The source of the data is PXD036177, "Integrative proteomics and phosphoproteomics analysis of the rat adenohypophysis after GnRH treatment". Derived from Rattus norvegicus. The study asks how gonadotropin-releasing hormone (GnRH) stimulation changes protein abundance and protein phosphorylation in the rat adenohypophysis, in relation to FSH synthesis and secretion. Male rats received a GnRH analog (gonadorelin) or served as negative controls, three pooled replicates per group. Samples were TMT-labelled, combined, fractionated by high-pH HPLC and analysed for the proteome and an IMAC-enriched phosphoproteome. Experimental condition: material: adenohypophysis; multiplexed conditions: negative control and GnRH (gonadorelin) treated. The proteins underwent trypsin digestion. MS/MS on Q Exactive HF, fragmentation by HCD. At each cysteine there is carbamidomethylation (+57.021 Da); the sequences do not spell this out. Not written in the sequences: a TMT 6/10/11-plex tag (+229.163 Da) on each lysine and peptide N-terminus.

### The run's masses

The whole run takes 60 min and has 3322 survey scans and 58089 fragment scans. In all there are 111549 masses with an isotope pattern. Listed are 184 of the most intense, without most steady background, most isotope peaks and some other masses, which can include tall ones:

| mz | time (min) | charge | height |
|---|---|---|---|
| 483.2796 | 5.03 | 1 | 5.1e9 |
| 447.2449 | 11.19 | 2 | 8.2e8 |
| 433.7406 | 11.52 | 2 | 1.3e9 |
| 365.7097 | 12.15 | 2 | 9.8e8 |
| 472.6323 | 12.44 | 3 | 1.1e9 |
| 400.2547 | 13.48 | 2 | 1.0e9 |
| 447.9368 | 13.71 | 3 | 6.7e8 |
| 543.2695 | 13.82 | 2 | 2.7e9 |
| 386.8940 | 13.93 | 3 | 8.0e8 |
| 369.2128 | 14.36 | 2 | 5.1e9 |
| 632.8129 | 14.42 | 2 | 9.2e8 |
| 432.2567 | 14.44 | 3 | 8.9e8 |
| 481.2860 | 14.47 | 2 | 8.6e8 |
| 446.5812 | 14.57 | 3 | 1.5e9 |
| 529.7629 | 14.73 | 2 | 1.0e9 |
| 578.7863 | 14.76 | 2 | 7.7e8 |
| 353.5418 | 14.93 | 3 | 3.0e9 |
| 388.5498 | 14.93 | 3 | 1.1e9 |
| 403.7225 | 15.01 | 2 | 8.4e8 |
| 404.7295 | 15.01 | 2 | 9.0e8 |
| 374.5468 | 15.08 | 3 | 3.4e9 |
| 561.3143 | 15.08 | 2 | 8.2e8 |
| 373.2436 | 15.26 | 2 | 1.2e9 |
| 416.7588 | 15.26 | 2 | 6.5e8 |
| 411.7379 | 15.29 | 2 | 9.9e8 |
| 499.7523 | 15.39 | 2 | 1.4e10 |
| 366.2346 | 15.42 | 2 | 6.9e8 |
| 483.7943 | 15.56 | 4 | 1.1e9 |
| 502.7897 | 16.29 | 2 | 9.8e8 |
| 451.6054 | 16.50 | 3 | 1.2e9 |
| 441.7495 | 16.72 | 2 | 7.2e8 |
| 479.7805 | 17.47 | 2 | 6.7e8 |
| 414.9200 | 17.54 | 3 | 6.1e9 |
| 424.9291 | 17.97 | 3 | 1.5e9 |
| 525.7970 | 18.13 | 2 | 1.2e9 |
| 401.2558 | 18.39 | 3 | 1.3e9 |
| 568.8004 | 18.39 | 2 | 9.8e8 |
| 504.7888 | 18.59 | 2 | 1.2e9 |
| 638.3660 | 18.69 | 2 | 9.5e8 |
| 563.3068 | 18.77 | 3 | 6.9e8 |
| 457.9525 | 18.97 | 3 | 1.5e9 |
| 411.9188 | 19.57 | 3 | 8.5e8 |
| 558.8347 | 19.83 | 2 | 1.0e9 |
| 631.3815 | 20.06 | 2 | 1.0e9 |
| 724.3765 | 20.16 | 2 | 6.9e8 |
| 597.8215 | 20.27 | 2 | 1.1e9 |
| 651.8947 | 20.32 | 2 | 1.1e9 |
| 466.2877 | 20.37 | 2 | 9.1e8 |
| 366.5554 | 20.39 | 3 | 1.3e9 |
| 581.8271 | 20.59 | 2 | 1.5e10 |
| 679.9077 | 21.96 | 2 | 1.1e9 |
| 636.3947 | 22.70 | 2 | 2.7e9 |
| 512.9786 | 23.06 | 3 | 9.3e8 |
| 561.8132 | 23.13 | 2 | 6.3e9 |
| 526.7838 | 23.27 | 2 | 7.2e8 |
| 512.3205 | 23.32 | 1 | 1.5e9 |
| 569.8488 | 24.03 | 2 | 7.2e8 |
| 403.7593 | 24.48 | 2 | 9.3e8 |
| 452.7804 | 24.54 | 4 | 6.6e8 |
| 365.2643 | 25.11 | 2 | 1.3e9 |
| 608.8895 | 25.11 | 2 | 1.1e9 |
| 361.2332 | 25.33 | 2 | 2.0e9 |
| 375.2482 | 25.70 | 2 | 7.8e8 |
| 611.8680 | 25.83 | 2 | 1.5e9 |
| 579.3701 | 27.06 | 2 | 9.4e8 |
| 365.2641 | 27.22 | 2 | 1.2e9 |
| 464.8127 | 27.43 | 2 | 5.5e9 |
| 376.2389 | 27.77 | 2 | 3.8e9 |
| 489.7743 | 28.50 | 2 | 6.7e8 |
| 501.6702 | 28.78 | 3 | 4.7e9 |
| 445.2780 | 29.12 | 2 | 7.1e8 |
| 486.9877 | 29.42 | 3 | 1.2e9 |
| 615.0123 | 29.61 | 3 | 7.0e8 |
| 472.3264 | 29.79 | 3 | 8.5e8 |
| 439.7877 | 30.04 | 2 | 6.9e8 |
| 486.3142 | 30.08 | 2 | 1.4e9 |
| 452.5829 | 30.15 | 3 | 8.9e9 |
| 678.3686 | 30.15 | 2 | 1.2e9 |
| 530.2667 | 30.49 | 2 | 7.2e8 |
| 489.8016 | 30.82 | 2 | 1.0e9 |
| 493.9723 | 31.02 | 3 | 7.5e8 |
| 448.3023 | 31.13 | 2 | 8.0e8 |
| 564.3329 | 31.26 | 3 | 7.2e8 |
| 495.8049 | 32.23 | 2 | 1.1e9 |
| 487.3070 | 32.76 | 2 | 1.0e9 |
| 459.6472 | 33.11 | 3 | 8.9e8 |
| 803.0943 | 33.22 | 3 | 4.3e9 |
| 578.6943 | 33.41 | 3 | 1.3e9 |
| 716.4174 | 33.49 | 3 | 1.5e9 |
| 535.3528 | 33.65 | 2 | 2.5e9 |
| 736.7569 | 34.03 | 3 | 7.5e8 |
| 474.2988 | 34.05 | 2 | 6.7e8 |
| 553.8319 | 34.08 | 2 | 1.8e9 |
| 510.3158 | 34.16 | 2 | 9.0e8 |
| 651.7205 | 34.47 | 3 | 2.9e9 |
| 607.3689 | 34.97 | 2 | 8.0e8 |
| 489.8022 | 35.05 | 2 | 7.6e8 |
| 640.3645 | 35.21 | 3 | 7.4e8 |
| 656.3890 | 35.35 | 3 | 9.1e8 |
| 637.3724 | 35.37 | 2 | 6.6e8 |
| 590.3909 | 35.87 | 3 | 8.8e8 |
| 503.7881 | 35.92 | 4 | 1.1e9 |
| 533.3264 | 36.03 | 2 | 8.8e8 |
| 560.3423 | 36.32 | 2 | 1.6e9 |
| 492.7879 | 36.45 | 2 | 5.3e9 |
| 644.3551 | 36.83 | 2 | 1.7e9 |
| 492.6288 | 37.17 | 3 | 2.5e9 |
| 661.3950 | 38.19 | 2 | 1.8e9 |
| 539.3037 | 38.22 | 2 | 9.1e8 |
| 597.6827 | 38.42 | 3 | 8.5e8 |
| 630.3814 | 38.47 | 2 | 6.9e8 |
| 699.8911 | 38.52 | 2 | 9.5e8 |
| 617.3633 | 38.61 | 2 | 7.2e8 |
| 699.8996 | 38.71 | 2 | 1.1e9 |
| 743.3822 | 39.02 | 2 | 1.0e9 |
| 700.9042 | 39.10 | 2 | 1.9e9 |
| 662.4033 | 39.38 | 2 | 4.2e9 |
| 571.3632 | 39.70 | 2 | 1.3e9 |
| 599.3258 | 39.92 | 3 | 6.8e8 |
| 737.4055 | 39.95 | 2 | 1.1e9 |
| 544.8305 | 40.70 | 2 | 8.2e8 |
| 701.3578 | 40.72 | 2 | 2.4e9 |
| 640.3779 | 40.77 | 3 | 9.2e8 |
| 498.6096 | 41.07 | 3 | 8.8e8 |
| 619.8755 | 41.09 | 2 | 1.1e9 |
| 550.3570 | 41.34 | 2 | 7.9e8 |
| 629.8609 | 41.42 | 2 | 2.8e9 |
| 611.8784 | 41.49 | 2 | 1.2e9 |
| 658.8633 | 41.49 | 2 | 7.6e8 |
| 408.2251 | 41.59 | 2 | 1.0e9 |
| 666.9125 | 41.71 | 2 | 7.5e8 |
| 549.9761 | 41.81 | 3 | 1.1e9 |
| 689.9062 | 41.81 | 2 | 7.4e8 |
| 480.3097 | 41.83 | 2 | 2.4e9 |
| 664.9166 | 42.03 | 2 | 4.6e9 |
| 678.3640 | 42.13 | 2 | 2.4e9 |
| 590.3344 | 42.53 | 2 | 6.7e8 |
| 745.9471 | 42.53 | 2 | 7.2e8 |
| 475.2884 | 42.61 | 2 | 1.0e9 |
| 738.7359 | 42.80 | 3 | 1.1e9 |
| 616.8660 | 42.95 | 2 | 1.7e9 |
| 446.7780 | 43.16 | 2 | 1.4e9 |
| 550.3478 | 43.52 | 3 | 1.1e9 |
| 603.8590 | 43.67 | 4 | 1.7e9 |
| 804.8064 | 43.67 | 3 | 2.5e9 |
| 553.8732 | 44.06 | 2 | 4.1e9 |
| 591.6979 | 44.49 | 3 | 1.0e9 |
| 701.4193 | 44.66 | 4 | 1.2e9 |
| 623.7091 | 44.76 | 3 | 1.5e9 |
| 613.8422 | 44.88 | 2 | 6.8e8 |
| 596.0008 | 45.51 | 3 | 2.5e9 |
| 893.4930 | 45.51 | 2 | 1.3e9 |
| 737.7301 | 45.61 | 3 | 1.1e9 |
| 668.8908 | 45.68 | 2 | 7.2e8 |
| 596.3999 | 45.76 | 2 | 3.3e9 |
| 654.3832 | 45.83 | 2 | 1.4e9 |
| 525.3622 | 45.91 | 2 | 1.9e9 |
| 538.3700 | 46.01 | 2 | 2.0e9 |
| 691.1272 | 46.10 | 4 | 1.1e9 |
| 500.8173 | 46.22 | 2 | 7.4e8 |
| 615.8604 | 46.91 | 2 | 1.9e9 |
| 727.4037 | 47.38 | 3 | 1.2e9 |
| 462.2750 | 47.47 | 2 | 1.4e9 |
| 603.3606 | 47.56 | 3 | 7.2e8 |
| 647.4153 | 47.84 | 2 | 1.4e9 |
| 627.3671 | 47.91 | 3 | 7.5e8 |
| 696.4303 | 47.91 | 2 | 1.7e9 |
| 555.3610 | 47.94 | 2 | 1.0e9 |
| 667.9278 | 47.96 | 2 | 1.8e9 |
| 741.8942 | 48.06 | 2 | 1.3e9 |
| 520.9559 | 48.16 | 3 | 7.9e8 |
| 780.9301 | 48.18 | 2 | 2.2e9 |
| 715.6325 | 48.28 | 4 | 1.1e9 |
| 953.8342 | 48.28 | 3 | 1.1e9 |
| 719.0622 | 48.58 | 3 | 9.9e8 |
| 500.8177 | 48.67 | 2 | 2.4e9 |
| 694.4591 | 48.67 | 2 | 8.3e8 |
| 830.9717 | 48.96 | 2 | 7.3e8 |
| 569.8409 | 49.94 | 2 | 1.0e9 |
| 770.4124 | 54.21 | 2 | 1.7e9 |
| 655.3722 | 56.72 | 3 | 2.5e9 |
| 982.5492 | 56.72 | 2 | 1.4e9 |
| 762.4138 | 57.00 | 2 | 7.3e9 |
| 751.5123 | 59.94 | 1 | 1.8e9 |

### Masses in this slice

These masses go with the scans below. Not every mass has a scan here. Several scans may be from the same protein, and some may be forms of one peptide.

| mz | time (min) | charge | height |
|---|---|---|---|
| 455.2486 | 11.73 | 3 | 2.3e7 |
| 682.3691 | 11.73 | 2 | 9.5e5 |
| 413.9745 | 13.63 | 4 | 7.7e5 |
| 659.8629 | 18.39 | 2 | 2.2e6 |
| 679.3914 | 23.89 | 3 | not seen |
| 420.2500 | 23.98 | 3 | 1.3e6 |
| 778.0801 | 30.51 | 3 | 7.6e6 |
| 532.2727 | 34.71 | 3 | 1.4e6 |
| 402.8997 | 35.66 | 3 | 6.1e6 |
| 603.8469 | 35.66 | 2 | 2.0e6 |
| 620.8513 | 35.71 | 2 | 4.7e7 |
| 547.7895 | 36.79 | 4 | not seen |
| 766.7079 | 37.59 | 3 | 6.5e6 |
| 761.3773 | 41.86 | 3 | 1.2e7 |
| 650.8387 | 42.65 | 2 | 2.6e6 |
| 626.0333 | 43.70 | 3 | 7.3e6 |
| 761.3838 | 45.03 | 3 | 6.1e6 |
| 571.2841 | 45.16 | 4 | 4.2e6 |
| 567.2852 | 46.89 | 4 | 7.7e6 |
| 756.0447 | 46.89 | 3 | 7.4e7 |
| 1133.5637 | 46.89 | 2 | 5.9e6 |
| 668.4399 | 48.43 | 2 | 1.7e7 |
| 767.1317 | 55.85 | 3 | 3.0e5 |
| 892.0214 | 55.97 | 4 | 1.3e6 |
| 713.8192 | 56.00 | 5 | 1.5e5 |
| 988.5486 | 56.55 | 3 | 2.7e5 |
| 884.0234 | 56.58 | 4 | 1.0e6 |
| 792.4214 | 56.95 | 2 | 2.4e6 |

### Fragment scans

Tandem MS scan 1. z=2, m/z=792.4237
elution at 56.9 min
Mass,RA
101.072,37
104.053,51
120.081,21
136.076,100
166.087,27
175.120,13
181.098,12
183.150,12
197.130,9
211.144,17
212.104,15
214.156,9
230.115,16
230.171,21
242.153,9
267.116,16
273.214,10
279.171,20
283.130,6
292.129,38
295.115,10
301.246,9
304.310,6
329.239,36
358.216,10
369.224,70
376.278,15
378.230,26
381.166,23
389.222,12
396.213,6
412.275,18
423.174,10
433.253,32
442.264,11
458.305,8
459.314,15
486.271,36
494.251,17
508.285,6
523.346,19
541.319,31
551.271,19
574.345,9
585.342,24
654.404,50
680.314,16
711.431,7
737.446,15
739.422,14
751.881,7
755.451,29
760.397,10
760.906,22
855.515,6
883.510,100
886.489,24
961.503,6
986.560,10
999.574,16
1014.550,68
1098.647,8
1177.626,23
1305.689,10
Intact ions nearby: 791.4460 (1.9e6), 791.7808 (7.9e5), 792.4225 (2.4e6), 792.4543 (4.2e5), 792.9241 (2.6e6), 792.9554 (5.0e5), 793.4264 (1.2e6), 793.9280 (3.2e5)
Identified fragments: 101.072 (immonium Q) | 104.053 (immonium M) | 120.081 (immonium F) | 136.076 (immonium Y) | 166.087 (y1) | 212.104 (int. TQ-H2O) | 214.156 (int. QL-CO) | 230.115 (int. TQ) | 230.171 (tag ion) | 242.153 (int. QL) | 279.171 (y2) | 292.129 (int. YQ) | 301.246 (a1) | 329.239 (b1) | 389.222 (y3-H2O) | 423.174 (int. QMY) | 541.319 (b3) | 654.404 (b4) | 737.446 (b5-H2O) | 755.451 (b5) | 855.515 (a6) | 883.510 (b6) | 986.560 (a7) | 1014.550 (b7)
Putative peptide: VPDLTQMYQLF
Chance of being right: 99%
Protein: Cullin-4A (Cul4a, B2RYJ3)

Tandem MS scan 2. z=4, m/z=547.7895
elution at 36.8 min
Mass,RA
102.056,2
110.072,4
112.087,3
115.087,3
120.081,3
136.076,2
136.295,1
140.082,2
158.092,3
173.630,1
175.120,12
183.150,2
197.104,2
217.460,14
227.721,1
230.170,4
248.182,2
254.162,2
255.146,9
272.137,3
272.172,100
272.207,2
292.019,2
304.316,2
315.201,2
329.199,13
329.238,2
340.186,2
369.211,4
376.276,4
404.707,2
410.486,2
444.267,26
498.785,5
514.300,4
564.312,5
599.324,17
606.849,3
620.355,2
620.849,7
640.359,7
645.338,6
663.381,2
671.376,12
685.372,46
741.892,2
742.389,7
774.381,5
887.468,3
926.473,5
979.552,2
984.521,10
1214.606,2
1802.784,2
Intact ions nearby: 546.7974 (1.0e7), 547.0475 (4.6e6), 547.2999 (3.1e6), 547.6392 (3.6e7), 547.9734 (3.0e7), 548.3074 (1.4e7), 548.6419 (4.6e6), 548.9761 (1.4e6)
Identified fragments: none made
Putative peptide: none found

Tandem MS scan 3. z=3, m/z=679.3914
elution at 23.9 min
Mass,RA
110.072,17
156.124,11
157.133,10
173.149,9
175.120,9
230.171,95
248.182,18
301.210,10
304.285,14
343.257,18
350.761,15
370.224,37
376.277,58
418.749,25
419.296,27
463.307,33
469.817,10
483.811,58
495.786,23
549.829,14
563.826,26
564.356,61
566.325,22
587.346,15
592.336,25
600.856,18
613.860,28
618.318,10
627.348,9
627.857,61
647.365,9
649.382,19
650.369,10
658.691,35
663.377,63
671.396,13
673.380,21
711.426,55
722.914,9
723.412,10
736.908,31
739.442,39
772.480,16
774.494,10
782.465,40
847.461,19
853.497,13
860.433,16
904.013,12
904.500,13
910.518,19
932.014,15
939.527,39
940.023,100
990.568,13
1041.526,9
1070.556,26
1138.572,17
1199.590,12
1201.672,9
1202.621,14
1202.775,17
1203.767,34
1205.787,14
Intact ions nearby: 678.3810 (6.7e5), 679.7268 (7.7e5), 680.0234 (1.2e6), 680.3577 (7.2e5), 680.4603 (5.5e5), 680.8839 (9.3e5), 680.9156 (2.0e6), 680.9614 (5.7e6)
Identified fragments: 110.072 (immonium H) | 230.171 (tag ion) | 343.257 (b1) | 350.761 (b2++) | 376.277 (y1) | 419.296 (b3++) | 463.307 (y2) | 483.811 (b4++) | 563.826 (b5++) | 564.356 (y3) | 592.336 (b6++) | 627.857 (b7++) | 663.377 (b8++) | 673.380 (parent-H2O+++) | 711.426 (y4) | 736.908 (b9++) | 782.465 (y5) | 847.461 (y11++) | 853.497 (y6) | 910.518 (y7) | 1070.556 (y8) | 1199.590 (y9)
Putative peptide: LKHECGAAFTSK
Chance of being right: 99%
Protein: Cullin-4A (Cul4a, B2RYJ3)

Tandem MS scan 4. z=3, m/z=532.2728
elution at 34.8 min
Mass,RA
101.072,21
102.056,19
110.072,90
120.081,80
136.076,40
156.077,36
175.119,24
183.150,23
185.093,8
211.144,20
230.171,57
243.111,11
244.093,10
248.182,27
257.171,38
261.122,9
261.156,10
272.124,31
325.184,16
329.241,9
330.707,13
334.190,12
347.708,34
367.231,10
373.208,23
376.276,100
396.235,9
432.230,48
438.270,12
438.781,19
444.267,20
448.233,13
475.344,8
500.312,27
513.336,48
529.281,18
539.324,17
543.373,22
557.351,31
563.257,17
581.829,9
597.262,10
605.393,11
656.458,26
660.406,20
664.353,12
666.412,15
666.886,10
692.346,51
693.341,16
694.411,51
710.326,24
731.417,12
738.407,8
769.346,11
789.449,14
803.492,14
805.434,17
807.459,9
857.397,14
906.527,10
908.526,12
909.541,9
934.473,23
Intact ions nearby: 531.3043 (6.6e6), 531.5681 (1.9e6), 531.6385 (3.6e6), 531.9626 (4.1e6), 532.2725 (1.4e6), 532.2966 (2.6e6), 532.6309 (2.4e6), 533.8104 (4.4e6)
Identified fragments: 101.072 (immonium Q) | 110.072 (immonium H) | 120.081 (immonium F) | 175.119 (y1) | 230.171 (tag ion) | 261.156 (b3-H2O++) | 325.184 (b4-H2O++) | 334.190 (b4++) | 367.231 (b1) | 438.270 (b2) | 448.233 (y3) | 539.324 (b3) | 563.257 (y4) | 710.326 (y5) | 738.407 (b5) | 857.397 (y6)
Putative peptide: HATQAFFDCLR
Chance of being right: 99%
Protein: Dehydrogenase/reductase SDR family member 7B (Dhrs7b, Q5RJY4)

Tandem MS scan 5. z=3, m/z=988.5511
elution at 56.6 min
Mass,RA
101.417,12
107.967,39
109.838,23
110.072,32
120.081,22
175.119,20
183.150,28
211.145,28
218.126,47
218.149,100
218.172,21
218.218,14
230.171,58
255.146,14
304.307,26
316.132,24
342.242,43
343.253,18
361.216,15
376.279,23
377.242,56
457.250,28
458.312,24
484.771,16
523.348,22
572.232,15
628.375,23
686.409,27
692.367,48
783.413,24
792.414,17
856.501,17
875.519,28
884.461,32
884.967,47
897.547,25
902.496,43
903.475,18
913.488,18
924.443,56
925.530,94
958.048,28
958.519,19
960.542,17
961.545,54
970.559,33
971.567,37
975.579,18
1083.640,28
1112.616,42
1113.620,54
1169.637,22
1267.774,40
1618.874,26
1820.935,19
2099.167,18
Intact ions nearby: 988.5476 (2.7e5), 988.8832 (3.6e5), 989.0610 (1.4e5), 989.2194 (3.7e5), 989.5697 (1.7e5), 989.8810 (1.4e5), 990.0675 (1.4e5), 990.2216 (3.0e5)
Identified fragments: 110.072 (immonium H) | 120.081 (immonium F) | 230.171 (tag ion) | 376.279 (y1) | 523.348 (y2) | 686.409 (y3) | 792.414 (b13++) | 856.501 (y5) | 884.461 (b15++) | 884.967 (b15++ M+1) | 913.488 (b7) | 970.559 (y6) | 971.567 (y6 M+1) | 1083.640 (y7) | 1267.774 (y9)
Putative peptide: DLVSPGDFDAVTHLALINAVYFK
Chance of being right: 90%
Protein: Neuroserpin (Serpini1, Q9JLD2)

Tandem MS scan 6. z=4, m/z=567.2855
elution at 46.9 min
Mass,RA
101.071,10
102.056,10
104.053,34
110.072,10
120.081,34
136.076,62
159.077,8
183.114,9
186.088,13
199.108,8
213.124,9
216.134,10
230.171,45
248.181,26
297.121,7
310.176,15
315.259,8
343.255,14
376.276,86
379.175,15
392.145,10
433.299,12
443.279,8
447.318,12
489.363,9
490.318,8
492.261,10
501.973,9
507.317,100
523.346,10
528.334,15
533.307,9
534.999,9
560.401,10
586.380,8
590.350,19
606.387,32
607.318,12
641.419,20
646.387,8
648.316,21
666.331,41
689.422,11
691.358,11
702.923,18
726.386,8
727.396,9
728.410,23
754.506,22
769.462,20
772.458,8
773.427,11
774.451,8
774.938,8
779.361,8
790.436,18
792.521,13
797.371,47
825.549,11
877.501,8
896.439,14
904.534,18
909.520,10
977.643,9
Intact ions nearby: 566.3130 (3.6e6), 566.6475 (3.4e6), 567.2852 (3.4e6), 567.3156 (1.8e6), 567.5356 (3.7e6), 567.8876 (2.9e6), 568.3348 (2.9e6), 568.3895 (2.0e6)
Identified fragments: 101.071 (immonium Q) | 102.056 (immonium E) | 104.053 (immonium M) | 120.081 (immonium F) | 136.076 (immonium Y) | 159.077 (int. SA) | 186.088 (int. GQ) | 230.171 (tag ion) | 376.276 (y1) | 507.317 (y2) | 606.387 (y3) | 648.316 (b4-H2O) | 666.331 (b4) | 779.361 (b5-H2O) | 797.371 (b5) | 896.439 (b6)
Putative peptide: DFSSMVSAEEGQYVMK
Chance of being right: 99%
Protein: Neuroserpin (Serpini1, Q9JLD2)

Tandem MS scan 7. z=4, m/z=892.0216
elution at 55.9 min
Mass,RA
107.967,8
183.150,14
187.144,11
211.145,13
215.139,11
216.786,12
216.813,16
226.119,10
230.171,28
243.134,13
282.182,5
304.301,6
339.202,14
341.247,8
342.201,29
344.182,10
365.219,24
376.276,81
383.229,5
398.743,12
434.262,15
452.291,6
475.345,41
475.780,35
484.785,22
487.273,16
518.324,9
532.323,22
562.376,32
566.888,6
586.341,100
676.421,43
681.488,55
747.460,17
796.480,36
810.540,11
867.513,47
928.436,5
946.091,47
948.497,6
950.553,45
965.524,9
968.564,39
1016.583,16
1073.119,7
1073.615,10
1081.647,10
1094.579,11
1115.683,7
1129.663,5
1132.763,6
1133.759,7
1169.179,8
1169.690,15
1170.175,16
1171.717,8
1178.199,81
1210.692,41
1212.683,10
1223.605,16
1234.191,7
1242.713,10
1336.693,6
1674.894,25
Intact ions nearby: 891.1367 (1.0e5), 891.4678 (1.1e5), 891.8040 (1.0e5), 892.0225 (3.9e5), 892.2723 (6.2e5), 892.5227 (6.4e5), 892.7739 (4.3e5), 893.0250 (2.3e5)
Identified fragments: 183.150 (int. PL-CO) | 187.144 (int. TL-CO) | 211.145 (int. PL) | 215.139 (int. TL) | 226.119 (int. PQ) | 230.171 (tag ion) | 243.134 (int. LE) | 282.182 (int. PLA) | 339.202 (int. PQL) | 344.182 (int. TLE) | 376.276 (y1) | 383.229 (int. PLAT) | 452.291 (int. PQLI) | 475.345 (y2) | 487.273 (b2) | 562.376 (y3) | 586.341 (b3) | 676.421 (y4) | 681.488 (int. PLLK) | 747.460 (y5) | 796.480 (b5) | 867.513 (b6) | 946.091 (b13++) | 948.497 (y6-NH3) | 950.553 (b7-H2O) | 965.524 (y6) | 968.564 (b7) | 1016.583 (y13++) | 1073.119 (y14++) | 1073.615 (y14++ M+1) | 1081.647 (b8) | 1094.579 (y7) | 1129.663 (y15++) | 1169.179 (y16-H2O++) | 1169.690 (y16-NH3++) | 1171.717 (b17++) | 1178.199 (y16++) | 1210.692 (b9) | 1223.605 (y8) | 1234.191 (y17-NH3++) | 1242.713 (y17++) | 1336.693 (y9) | 1674.894 (y12)
Putative peptide: QEVPLATLEPLLKPQLIEEW[Dioxidation]ANSVK
Chance of being right: 90%
Protein: Neuroserpin (Serpini1, Q9JLD2)

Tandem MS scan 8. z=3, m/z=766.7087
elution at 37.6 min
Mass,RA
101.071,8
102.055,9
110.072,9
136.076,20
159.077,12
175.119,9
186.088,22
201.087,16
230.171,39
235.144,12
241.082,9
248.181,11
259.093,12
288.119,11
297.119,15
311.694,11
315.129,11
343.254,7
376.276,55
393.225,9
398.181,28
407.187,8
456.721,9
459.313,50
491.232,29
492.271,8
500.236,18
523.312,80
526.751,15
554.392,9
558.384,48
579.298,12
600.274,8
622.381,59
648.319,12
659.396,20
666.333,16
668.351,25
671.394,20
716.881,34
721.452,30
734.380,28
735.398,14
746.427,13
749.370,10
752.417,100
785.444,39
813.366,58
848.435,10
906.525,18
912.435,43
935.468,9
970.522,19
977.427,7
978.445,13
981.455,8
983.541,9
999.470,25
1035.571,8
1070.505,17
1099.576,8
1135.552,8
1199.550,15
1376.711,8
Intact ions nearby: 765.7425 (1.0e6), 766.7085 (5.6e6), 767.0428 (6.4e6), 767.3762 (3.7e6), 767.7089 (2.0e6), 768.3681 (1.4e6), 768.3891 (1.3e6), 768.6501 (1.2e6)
Identified fragments: 101.071 (immonium Q) | 102.055 (immonium E) | 136.076 (immonium Y) | 159.077 (int. SA) | 186.088 (int. GQ) | 201.087 (int. AE) | 230.171 (tag ion) | 241.082 (int. EE-H2O) | 259.093 (int. EE) | 288.119 (int. SAE) | 297.119 (int. EGQ-H2O) | 311.694 (y3++) | 315.129 (int. EGQ) | 376.276 (y1) | 393.225 (y4++) | 459.313 (y2-CH4SO) | 492.271 (b2) | 523.312 (y2) | 558.384 (y3-CH4SO) | 579.298 (b3) | 622.381 (y3) | 648.319 (b4-H2O) | 666.333 (b4) | 734.380 (y11-H2O++) | 749.370 (b5-CH4SO) | 785.444 (y4) | 813.366 (b5) | 848.435 (b6-CH4SO) | 906.525 (y6-CH4SO) | 912.435 (b6) | 935.468 (b7-CH4SO) | 970.522 (y6) | 981.455 (b7-H2O) | 999.470 (b7) | 1035.571 (y7-CH4SO) | 1070.505 (b8) | 1099.576 (y7) | 1135.552 (b9-CH4SO) | 1199.550 (b9)
Putative peptide: DFSSM[Oxidation]VSAEEGQYVM[Oxidation]K
Chance of being right: 99%
Protein: Neuroserpin (Serpini1, Q9JLD2)

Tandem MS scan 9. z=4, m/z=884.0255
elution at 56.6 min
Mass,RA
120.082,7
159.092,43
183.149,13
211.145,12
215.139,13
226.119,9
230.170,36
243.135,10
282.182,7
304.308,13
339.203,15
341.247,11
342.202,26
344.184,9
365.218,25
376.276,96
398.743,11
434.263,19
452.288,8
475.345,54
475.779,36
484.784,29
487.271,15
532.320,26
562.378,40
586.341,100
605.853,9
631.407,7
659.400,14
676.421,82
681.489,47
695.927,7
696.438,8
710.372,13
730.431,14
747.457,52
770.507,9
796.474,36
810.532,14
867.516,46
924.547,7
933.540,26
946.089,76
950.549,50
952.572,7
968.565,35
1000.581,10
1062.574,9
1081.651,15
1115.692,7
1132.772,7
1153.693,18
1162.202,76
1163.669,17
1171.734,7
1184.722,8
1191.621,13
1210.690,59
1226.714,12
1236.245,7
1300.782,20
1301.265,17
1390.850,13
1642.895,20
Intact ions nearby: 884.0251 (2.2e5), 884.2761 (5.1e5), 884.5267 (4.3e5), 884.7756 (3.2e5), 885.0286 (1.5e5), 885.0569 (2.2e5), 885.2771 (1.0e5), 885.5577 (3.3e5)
Relative to scan 7, this peptide measures about 31.98 Da lighter. The peaks in common include scan 7's b9, b13++, b17++, y1, y2, y3, y4 and y5. Moved by the same mass, divided by the ion's charge: scan 7's y6 to 933.540, y7 to 1062.574, y8 to 1191.621, y12 to 1642.895, y13++ to 1000.581.
Identified fragments: 159.092 (immonium W) | 183.149 (int. PL-CO) | 211.145 (int. PL) | 215.139 (int. TL) | 226.119 (int. PQ) | 230.170 (tag ion) | 243.135 (int. LE) | 282.182 (int. PLA) | 339.203 (int. PQL) | 344.184 (int. TLE) | 376.276 (y1) | 452.288 (int. PQLI) | 475.345 (y2) | 487.271 (b2) | 562.378 (y3) | 586.341 (b3) | 659.400 (y4-NH3) | 676.421 (y4) | 681.489 (int. PLLK) | 710.372 (int. PQLIEE) | 730.431 (y5-NH3) | 747.457 (y5) | 796.474 (b5) | 867.516 (b6) | 933.540 (y6) | 946.089 (b13++) | 950.549 (b7-H2O) | 968.565 (b7) | 1000.581 (y13++) | 1062.574 (y7) | 1081.651 (b8) | 1153.693 (y16-NH3++) | 1162.202 (y16++) | 1171.734 (b17++) | 1191.621 (y8) | 1210.690 (b9) | 1226.714 (y17++) | 1236.245 (b18++) | 1300.782 (b19++) | 1642.895 (y12)
Putative peptide: QEVPLATLEPLLKPQLIEEWANSVK
Chance of being right: 99%
Protein: Neuroserpin (Serpini1, Q9JLD2)

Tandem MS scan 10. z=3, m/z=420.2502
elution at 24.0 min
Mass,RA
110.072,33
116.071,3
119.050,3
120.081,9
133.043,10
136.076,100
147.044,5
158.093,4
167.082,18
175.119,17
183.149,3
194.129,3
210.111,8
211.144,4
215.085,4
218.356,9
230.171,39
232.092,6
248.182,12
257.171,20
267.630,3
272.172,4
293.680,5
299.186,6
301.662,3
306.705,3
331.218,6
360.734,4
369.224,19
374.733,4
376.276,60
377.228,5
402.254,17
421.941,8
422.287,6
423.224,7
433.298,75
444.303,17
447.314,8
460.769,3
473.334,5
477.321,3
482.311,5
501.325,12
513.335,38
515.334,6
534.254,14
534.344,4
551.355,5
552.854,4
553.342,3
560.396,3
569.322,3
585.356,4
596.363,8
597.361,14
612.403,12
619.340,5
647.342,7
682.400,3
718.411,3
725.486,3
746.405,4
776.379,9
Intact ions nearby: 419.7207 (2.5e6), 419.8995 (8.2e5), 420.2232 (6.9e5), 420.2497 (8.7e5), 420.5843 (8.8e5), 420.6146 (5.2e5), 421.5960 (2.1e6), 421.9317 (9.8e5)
Identified fragments: none made
Putative peptide: not identified

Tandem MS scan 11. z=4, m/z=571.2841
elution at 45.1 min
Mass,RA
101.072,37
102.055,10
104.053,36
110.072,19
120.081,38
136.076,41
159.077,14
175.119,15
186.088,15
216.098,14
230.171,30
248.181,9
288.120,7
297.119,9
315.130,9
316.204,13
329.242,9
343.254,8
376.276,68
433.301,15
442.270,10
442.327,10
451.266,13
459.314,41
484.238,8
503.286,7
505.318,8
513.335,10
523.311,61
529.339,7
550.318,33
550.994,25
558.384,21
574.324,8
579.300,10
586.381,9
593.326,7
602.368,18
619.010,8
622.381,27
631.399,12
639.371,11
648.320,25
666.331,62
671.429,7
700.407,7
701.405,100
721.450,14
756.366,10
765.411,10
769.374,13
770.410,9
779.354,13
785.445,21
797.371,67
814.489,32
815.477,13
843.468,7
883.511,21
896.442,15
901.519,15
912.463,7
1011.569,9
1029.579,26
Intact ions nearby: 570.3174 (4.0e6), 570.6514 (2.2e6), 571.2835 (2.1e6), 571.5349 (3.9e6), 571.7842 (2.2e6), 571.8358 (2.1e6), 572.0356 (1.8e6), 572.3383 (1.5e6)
Compared with scan 8, this peptide measures about 16.00 Da lighter. The peaks in common include that scan's b3, b4, y1, y2, y3 and y4. Shifted by that mass: that scan's b5 to 797.371, b6 to 896.442.
Identified fragments: 101.072 (immonium Q) | 102.055 (immonium E) | 104.053 (immonium M) | 120.081 (immonium F) | 136.076 (immonium Y) | 230.171 (tag ion) | 288.120 (int. SAE) | 297.119 (int. EGQ-H2O) | 315.130 (int. EGQ) | 376.276 (y1) | 459.314 (y2-CH4SO) | 523.311 (y2) | 558.384 (y3-CH4SO) | 579.300 (b3) | 622.381 (y3) | 648.320 (b4-H2O) | 666.331 (b4) | 721.450 (y4-CH4SO) | 769.374 (a5) | 779.354 (b5-H2O) | 785.445 (y4) | 797.371 (b5) | 896.442 (b6)
Putative peptide: DFSSMVSAEEGQYVM[Oxidation]K
Chance of being right: 99%
Protein: Neuroserpin (Serpini1, Q9JLD2)

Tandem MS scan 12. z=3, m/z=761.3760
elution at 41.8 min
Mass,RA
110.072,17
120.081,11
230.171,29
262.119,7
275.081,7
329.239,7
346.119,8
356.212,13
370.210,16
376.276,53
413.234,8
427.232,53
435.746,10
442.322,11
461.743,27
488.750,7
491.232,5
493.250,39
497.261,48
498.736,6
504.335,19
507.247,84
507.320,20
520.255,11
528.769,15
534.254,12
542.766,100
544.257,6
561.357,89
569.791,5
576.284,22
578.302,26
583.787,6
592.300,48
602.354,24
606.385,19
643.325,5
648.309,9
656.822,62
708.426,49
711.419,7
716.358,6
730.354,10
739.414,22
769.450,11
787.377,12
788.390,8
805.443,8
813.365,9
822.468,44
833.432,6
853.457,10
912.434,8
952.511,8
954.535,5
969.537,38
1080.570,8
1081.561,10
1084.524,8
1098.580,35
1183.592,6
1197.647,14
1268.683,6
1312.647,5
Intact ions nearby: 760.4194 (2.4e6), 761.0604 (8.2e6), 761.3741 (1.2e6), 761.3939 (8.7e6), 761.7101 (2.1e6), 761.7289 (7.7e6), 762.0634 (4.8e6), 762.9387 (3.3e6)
Relative to scan 8, the neutral mass is about 16.00 Da lighter. Recurring here: that scan's b5, b6 and y1. Shifted by that mass: scan 8's y2 to 507.320, y3 to 606.385, y4 to 769.450, y6 to 954.535.
Identified fragments: 120.081 (immonium F) | 230.171 (tag ion) | 376.276 (y1) | 507.320 (y2) | 606.385 (y3) | 769.450 (y4) | 813.365 (b5) | 912.434 (b6) | 954.535 (y6)
Putative peptide: DFSSM[Oxidation]VSAEEGQYVMK
Chance of being right: 90%
Protein: Neuroserpin (Serpini1, Q9JLD2)

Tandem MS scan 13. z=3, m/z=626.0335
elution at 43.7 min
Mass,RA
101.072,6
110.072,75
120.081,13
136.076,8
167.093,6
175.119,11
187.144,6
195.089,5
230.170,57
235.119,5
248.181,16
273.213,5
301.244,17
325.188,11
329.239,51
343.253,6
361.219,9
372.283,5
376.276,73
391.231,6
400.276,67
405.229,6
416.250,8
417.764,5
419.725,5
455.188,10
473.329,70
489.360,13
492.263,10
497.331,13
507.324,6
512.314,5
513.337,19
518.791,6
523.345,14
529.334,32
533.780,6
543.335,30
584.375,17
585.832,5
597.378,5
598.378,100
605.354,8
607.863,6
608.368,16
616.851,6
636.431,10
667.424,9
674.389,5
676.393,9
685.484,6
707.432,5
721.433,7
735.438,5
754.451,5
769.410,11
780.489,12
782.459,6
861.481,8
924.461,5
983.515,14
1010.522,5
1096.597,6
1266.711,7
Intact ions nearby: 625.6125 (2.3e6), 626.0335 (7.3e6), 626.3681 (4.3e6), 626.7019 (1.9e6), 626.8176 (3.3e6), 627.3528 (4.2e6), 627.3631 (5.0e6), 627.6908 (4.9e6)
Identified fragments: 101.072 (immonium Q) | 110.072 (immonium H) | 230.170 (tag ion) | 376.276 (y1) | 416.250 (b1) | 455.188 (int. PQND) | 473.329 (y2) | 529.334 (b2) | 616.851 (y9-H2O++) | 674.389 (y10++) | 754.451 (b4) | 780.489 (y5) | 983.515 (b6) | 1096.597 (b7) | 1266.711 (b9)
Putative peptide: WIPQNDLLGHPK
Chance of being right: 35%
Close rivals: WLPQNDLLGHPK (confidence 30%); WLPQNDILGHPK (confidence 30%)
Protein: UDP-glucuronosyltransferase 2A1 (Ugt2a1, P36510) (or a close relative)

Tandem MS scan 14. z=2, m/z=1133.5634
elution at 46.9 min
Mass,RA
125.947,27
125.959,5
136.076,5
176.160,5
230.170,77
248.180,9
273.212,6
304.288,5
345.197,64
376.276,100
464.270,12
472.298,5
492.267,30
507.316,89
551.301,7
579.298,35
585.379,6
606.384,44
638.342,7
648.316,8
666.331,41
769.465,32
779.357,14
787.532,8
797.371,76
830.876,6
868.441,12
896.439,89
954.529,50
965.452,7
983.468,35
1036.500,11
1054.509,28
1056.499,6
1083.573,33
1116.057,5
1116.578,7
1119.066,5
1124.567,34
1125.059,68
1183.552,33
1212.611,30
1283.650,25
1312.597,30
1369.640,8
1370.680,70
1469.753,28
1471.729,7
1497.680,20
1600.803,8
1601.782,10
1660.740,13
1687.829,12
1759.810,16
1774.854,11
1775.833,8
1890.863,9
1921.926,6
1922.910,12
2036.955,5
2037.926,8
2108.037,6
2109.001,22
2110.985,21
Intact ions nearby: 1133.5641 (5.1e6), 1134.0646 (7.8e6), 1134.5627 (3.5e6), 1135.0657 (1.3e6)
Same neutral mass as scan 6, in a different charge state and at about the same time. Shared peaks include scan 6's b4, b5, b6, y1, y2 and y3.
Identified fragments: 136.076 (immonium Y) | 230.170 (tag ion) | 345.197 (b1) | 376.276 (y1) | 464.270 (a2) | 492.267 (b2) | 507.316 (y2) | 551.301 (a3) | 579.298 (b3) | 606.384 (y3) | 648.316 (b4-H2O) | 666.331 (b4) | 779.357 (b5-H2O) | 797.371 (b5) | 868.441 (a6) | 896.439 (b6) | 954.529 (y6) | 965.452 (b7-H2O) | 983.468 (b7) | 1036.500 (b8-H2O) | 1054.509 (b8) | 1083.573 (y7) | 1124.567 (parent-H2O++) | 1125.059 (parent-NH3++) | 1183.552 (b9) | 1212.611 (y8) | 1283.650 (y9) | 1312.597 (b10) | 1370.680 (y10) | 1469.753 (y11) | 1497.680 (b12) | 1600.803 (y12) | 1660.740 (b13) | 1687.829 (y13) | 1759.810 (b14) | 1774.854 (y14) | 1890.863 (b15) | 1921.926 (y15)
Putative peptide: DFSSMVSAEEGQYVMK
Chance of being right: 99%
Protein: Neuroserpin (Serpini1, Q9JLD2)

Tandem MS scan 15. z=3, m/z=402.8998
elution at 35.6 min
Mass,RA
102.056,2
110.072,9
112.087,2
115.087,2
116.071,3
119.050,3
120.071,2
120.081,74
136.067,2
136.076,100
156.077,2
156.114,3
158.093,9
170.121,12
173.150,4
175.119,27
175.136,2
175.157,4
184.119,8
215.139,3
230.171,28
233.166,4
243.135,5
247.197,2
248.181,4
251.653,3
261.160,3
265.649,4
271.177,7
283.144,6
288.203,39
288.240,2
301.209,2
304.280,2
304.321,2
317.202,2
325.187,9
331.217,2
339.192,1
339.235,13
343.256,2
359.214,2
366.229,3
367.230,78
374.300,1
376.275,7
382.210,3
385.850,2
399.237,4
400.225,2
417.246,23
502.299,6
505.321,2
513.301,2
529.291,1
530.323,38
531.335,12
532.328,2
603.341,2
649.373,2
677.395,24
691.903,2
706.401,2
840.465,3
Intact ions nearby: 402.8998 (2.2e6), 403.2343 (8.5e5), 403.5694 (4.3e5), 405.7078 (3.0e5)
Identified fragments: 102.056 (immonium E) | 110.072 (immonium H) | 112.087 (immonium R-NH3) | 120.081 (immonium F) | 136.076 (immonium Y) | 158.093 (y1-NH3) | 175.119 (y1) | 184.119 (b1++) | 215.139 (int. LE-CO) | 230.171 (tag ion) | 233.166 (int. FL-CO) | 243.135 (int. LE) | 261.160 (int. FL) | 265.649 (b2++) | 271.177 (y2-NH3) | 288.203 (y2) | 339.235 (a1) | 367.230 (b1) | 399.237 (y3-H2O) | 417.246 (y3) | 502.299 (a2) | 513.301 (y4-NH3) | 649.373 (a3) | 677.395 (y5) | 840.465 (y6)
Putative peptide: HYFLELR
Chance of being right: 99%
Protein: GPI-N-acetylgalactosamine transferase PGAP4 (Pgap4, Q5EB73)

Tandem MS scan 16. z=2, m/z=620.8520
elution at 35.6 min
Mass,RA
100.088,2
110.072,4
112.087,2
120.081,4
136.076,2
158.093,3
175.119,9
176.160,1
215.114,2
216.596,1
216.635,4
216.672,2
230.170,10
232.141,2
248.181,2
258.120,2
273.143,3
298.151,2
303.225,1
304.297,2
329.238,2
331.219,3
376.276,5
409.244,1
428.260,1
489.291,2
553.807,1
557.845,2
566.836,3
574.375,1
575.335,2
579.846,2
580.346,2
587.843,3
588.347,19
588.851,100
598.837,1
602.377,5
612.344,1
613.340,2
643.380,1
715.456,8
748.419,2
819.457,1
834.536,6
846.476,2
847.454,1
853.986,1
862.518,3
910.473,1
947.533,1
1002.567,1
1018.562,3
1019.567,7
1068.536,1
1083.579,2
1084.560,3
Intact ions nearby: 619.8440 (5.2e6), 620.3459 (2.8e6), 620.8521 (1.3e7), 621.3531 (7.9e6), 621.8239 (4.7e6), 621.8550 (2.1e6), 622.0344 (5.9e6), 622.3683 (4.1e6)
Identified fragments: 112.087 (immonium R-NH3) | 120.081 (immonium F) | 158.093 (y1-NH3) | 175.119 (y1) | 215.114 (y2-NH3) | 230.170 (tag ion) | 232.141 (y2) | 303.225 (a1) | 331.219 (b1) | 489.291 (b3) | 574.375 (a4) | 575.335 (y5-CH4SO) | 588.851 (parent-CH4SO++) | 602.377 (b4) | 612.344 (parent-NH3++) | 715.456 (b5) | 834.536 (a6) | 862.518 (b6) | 910.473 (y8)
Putative peptide: TGTILFM[Oxidation]GR
Chance of being right: 99%
Protein: Neuroserpin (Serpini1, Q9JLD2)

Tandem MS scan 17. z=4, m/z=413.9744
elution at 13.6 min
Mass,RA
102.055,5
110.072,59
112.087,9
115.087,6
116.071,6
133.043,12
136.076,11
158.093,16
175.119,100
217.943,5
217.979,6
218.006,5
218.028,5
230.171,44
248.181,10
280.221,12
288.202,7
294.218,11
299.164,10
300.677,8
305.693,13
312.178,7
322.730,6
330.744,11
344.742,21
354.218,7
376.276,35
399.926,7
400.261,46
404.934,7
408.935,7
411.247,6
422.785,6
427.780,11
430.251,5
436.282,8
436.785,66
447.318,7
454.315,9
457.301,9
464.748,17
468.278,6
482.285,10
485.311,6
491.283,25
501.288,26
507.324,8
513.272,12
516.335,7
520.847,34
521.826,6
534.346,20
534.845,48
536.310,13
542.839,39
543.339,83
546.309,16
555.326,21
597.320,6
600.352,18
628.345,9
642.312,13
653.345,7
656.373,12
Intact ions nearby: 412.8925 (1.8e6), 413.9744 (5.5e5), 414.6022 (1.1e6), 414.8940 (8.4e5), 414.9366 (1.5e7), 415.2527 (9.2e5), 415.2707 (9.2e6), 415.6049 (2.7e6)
Identified fragments: 110.072 (immonium H) | 133.043 (immonium C(cam)) | 230.171 (tag ion) | 376.276 (y1) | 464.748 (y6++) | 491.283 (b3) | 513.272 (y7++) | 536.310 (y2) | 628.345 (b4)
Putative peptide: GFGHPPASHCK
Chance of being right: 99%
Protein: Adhesion G protein-coupled receptor A1 (Adgra1, A0ABK0LBU6)
Likely co-fragmented peptide: EAAVCAVHR (3+, m/z 414.56): 175.119 (y1) | 312.178 (y2) | 411.247 (y3) | 430.251 (b2) | 482.285 (y4) | 501.288 (b3) | 642.312 (y5)

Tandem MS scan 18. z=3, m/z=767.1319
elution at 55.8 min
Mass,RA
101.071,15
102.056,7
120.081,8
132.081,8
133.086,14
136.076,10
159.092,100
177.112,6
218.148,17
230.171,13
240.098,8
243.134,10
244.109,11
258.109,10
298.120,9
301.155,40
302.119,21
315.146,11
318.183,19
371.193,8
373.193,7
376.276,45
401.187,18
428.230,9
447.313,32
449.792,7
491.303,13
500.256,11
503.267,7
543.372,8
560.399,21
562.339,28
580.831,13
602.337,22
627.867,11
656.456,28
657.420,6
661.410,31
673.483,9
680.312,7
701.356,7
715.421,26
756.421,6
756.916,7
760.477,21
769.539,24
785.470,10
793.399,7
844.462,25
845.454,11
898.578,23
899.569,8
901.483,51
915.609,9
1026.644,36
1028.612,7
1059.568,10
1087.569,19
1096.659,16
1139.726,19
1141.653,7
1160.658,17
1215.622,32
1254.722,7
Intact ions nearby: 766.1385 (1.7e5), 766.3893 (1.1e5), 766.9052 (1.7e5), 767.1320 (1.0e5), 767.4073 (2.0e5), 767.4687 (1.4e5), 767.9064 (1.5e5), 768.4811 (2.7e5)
Identified fragments: 101.071 (immonium Q) | 102.056 (immonium E) | 230.171 (tag ion) | 302.119 (int. PGM[Oxidation]) | 371.193 (int. LEQ) | 376.276 (y1) | 401.187 (int. PGM[Oxidation]V) | 491.303 (y2) | 500.256 (int. PGM[Oxidation]VV) | 543.372 (b3) | 562.339 (y3) | 580.831 (y9++) | 656.456 (b4) | 661.410 (y4) | 756.916 (y12-H2O++) | 760.477 (y5) | 769.539 (b5) | 898.578 (b6) | 1026.644 (b7) | 1096.659 (y9-CH4SO) | 1139.726 (b8) | 1160.658 (y9)
Putative peptide: VLTILEQIPGM[Oxidation]VVVADK
Chance of being right: 99%
Protein: Putative phospholipase B-like 2 (Plbd2, Q4QQW8)

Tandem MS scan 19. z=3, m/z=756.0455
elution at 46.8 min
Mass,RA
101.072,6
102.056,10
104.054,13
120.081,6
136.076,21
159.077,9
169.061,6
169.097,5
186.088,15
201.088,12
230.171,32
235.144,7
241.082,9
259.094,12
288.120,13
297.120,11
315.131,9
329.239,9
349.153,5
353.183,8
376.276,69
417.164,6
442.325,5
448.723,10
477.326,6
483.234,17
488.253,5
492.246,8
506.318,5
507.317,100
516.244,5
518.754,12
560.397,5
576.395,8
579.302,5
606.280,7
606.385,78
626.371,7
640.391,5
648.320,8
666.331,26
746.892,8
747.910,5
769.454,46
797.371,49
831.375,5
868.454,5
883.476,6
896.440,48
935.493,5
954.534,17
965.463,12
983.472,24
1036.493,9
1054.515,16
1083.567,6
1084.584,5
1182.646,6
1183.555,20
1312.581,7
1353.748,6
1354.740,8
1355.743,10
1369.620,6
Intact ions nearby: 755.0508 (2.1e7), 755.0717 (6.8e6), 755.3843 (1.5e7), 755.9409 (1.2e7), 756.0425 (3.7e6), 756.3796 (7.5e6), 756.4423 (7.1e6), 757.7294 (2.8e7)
The same neutral mass as scan 6, in a different charge state and at about the same time. Shared peaks include scan 6's b4, b5, b6, y1, y2 and y3.
Identified fragments: 101.072 (immonium Q) | 102.056 (immonium E) | 104.054 (immonium M) | 120.081 (immonium F) | 136.076 (immonium Y) | 159.077 (int. SA) | 186.088 (int. GQ) | 201.088 (int. AE) | 230.171 (tag ion) | 241.082 (int. EE-H2O) | 259.094 (int. EE) | 288.120 (int. SAE) | 297.120 (int. EGQ-H2O) | 315.131 (int. EGQ) | 349.153 (int. GQY) | 376.276 (y1) | 417.164 (int. SAEE) | 507.317 (y2) | 579.302 (b3) | 606.385 (y3) | 648.320 (b4-H2O) | 666.331 (b4) | 769.454 (y4) | 797.371 (b5) | 896.440 (b6) | 954.534 (y6) | 965.463 (b7-H2O) | 983.472 (b7) | 1036.493 (b8-H2O) | 1054.515 (b8) | 1083.567 (y7) | 1183.555 (b9) | 1312.581 (b10) | 1369.620 (b11)
Putative peptide: DFSSMVSAEEGQYVMK
Chance of being right: 99%
Protein: Neuroserpin (Serpini1, Q9JLD2)

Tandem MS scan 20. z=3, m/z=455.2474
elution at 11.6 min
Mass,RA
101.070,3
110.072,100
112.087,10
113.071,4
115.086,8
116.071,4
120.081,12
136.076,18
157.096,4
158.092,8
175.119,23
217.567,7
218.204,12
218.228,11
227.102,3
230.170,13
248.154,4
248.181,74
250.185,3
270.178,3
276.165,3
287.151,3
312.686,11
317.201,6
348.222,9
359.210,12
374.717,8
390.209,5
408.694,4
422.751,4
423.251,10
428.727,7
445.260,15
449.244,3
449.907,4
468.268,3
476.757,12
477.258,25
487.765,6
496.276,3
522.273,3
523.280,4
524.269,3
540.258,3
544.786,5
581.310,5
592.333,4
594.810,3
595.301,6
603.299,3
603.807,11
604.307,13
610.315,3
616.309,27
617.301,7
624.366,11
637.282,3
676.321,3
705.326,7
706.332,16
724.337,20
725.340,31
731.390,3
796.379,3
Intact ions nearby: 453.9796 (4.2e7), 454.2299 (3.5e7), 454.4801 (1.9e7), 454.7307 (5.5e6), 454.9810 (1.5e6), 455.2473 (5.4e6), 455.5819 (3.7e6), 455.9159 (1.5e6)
Identified fragments: 101.070 (immonium Q) | 112.087 (immonium R-NH3) | 120.081 (immonium F) | 158.092 (y1-NH3) | 175.119 (y1) | 230.170 (tag ion) | 276.165 (y2) | 317.201 (b1) | 374.717 (b4++) | 390.209 (y3) | 445.260 (b2) | 449.244 (parent-H2O+++) | 487.765 (b6++) | 524.269 (y8++) | 544.786 (b7++) | 592.333 (b3) | 616.309 (y5)
Putative peptide: SQFRPENTR
Chance of being right: 99%
Protein: Neuroserpin (Serpini1, Q9JLD2)

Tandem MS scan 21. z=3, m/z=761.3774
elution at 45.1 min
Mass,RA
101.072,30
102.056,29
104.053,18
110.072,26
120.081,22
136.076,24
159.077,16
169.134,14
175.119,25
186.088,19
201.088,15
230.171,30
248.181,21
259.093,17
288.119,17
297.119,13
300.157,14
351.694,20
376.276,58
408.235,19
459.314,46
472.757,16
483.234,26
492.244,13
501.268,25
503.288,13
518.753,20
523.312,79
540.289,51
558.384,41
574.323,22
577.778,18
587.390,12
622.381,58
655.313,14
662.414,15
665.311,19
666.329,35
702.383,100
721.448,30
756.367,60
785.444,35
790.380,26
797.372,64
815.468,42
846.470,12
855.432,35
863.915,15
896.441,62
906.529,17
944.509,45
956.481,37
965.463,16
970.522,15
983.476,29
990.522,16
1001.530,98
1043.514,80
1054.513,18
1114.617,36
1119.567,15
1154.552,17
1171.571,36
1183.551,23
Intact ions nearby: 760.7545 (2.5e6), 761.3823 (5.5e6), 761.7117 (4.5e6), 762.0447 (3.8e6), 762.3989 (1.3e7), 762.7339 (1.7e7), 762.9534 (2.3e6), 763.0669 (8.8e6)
The same neutral mass as scan 11, at another charge and at about the same time. The peaks in common include scan 11's b4, b5, b6, y1, y2, y3 and y4.
Identified fragments: 101.072 (immonium Q) | 102.056 (immonium E) | 104.053 (immonium M) | 120.081 (immonium F) | 136.076 (immonium Y) | 230.171 (tag ion) | 288.119 (int. SAE) | 376.276 (y1) | 459.314 (y2-CH4SO) | 523.312 (y2) | 558.384 (y3-CH4SO) | 622.381 (y3) | 666.329 (b4) | 721.448 (y4-CH4SO) | 785.444 (y4) | 797.372 (b5) | 896.441 (b6) | 906.529 (y6-CH4SO) | 965.463 (b7-H2O) | 970.522 (y6) | 983.476 (b7) | 1054.513 (b8) | 1183.551 (b9)
Putative peptide: DFSSMVSAEEGQYVM[Oxidation]K
Chance of being right: 99%
Protein: Neuroserpin (Serpini1, Q9JLD2)

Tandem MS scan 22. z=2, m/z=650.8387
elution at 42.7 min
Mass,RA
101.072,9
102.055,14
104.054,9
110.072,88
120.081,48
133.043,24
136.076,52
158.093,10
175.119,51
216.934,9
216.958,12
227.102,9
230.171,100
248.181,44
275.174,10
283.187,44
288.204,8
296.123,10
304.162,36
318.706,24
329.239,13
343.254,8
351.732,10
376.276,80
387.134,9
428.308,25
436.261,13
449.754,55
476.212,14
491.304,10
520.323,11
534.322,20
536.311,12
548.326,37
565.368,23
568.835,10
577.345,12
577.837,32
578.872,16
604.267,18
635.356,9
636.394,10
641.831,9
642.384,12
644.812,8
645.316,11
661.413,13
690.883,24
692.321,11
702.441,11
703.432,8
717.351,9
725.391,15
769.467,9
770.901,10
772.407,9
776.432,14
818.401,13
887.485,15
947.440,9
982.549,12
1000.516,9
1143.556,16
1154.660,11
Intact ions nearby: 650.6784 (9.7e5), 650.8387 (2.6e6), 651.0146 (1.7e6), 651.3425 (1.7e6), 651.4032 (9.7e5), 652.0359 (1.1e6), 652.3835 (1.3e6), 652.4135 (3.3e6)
Identified fragments: 102.055 (immonium E) | 120.081 (immonium F) | 158.093 (y1-NH3) | 175.119 (y1) | 230.171 (tag ion) | 288.204 (y2) | 641.831 (parent-H2O++)
Putative peptide: SGEEFSFLR
Chance of being right: 85%
Protein: Neuroserpin (Serpini1, Q9JLD2)

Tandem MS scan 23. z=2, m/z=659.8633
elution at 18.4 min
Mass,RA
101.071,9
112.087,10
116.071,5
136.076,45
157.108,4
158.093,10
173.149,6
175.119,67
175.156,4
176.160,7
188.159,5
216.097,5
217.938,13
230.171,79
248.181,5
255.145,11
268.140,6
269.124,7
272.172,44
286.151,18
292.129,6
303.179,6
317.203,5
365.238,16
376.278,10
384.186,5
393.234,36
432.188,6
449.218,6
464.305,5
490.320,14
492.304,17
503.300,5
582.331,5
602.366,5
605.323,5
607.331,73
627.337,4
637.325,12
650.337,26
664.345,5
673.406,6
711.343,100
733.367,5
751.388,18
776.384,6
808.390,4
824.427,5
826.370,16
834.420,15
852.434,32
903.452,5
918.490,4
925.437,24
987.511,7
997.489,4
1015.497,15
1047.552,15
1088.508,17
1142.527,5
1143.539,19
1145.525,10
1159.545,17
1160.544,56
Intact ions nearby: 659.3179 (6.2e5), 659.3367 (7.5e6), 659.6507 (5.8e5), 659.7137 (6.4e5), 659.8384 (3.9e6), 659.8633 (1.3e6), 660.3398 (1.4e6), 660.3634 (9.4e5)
Identified fragments: 112.087 (immonium R-NH3) | 157.108 (y1-H2O) | 158.093 (y1-NH3) | 175.119 (y1) | 230.171 (tag ion) | 255.145 (y2-NH3) | 272.172 (y2) | 317.203 (b1) | 384.186 (y3-NH3) | 503.300 (b3) | 602.366 (b4) | 673.406 (b5) | 903.452 (y9) | 1047.552 (b9)
Putative peptide: SVSVATGSEPR
Chance of being right: 99%
Protein: 5-azacytidine induced gene 1 (Predicted), isoform CRA_a (Cep131, A6HLA8)

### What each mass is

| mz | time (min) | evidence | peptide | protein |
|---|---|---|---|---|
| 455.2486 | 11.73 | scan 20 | SQFRPENTR | Serpini1 |
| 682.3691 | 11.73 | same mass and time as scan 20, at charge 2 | SQFRPENTR | Serpini1 |
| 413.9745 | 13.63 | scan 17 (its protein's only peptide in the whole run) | GFGHPPASHCK | Adgra1 (rests on one peptide) |
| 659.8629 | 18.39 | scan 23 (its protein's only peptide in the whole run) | SVSVATGSEPR | Cep131 (rests on one peptide) |
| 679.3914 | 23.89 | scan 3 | LKHECGAAFTSK | Cul4a |
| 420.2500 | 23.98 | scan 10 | not assigned | - |
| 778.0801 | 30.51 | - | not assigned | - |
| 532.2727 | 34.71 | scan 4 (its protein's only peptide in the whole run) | HATQAFFDCLR | Dhrs7b (rests on one peptide) |
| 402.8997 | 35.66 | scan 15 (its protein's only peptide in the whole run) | HYFLELR | Pgap4 (rests on one peptide) |
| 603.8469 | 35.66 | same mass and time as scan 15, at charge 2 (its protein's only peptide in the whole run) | HYFLELR | Pgap4 (rests on one peptide) |
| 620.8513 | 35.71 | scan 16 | TGTILFM[Oxidation]GR | Serpini1 |
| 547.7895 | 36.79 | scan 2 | not assigned | - |
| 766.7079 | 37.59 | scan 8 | DFSSM[Oxidation]VSAEEGQYVM[Oxidation]K | Serpini1 |
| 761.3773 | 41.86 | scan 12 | DFSSM[Oxidation]VSAEEGQYVMK | Serpini1 |
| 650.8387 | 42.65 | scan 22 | SGEEFSFLR | Serpini1 |
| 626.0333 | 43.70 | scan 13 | WIPQNDLLGHPK (I or L uncertain) | Ugt2a1 (or a close relative) |
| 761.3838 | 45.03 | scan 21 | DFSSMVSAEEGQYVM[Oxidation]K | Serpini1 |
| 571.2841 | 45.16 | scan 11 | DFSSMVSAEEGQYVM[Oxidation]K | Serpini1 |
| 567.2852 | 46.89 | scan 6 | DFSSMVSAEEGQYVMK | Serpini1 |
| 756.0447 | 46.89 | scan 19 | DFSSMVSAEEGQYVMK | Serpini1 |
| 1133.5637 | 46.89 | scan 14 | DFSSMVSAEEGQYVMK | Serpini1 |
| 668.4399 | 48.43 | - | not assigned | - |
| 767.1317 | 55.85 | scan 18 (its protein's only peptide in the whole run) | VLTILEQIPGM[Oxidation]VVVADK | Plbd2 (rests on one peptide) |
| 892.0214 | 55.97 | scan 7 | QEVPLATLEPLLKPQLIEEW[Dioxidation]ANSVK | Serpini1 |
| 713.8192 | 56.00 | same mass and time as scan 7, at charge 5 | QEVPLATLEPLLKPQLIEEW[Dioxidation]ANSVK | Serpini1 |
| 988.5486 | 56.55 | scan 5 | DLVSPGDFDAVTHLALINAVYFK | Serpini1 |
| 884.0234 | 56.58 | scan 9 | QEVPLATLEPLLKPQLIEEWANSVK | Serpini1 |
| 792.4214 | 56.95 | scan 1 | VPDLTQMYQLF | Cul4a |

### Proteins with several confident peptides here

- Scans 1 and 3: 2 peptides of Cullin-4A (Cul4a, B2RYJ3). These scans cover residues 316-326 and 479-490 of its 759 residues.
- Scans 5, 6, 7, 8, 9, 11, 12, 14, 16, 19, 20, 21 and 22: 6 peptides of Neuroserpin (Serpini1, Q9JLD2). These scans cover residues 83-107, 165-187, 192-200, 260-284 and 385-393 of its 410 residues.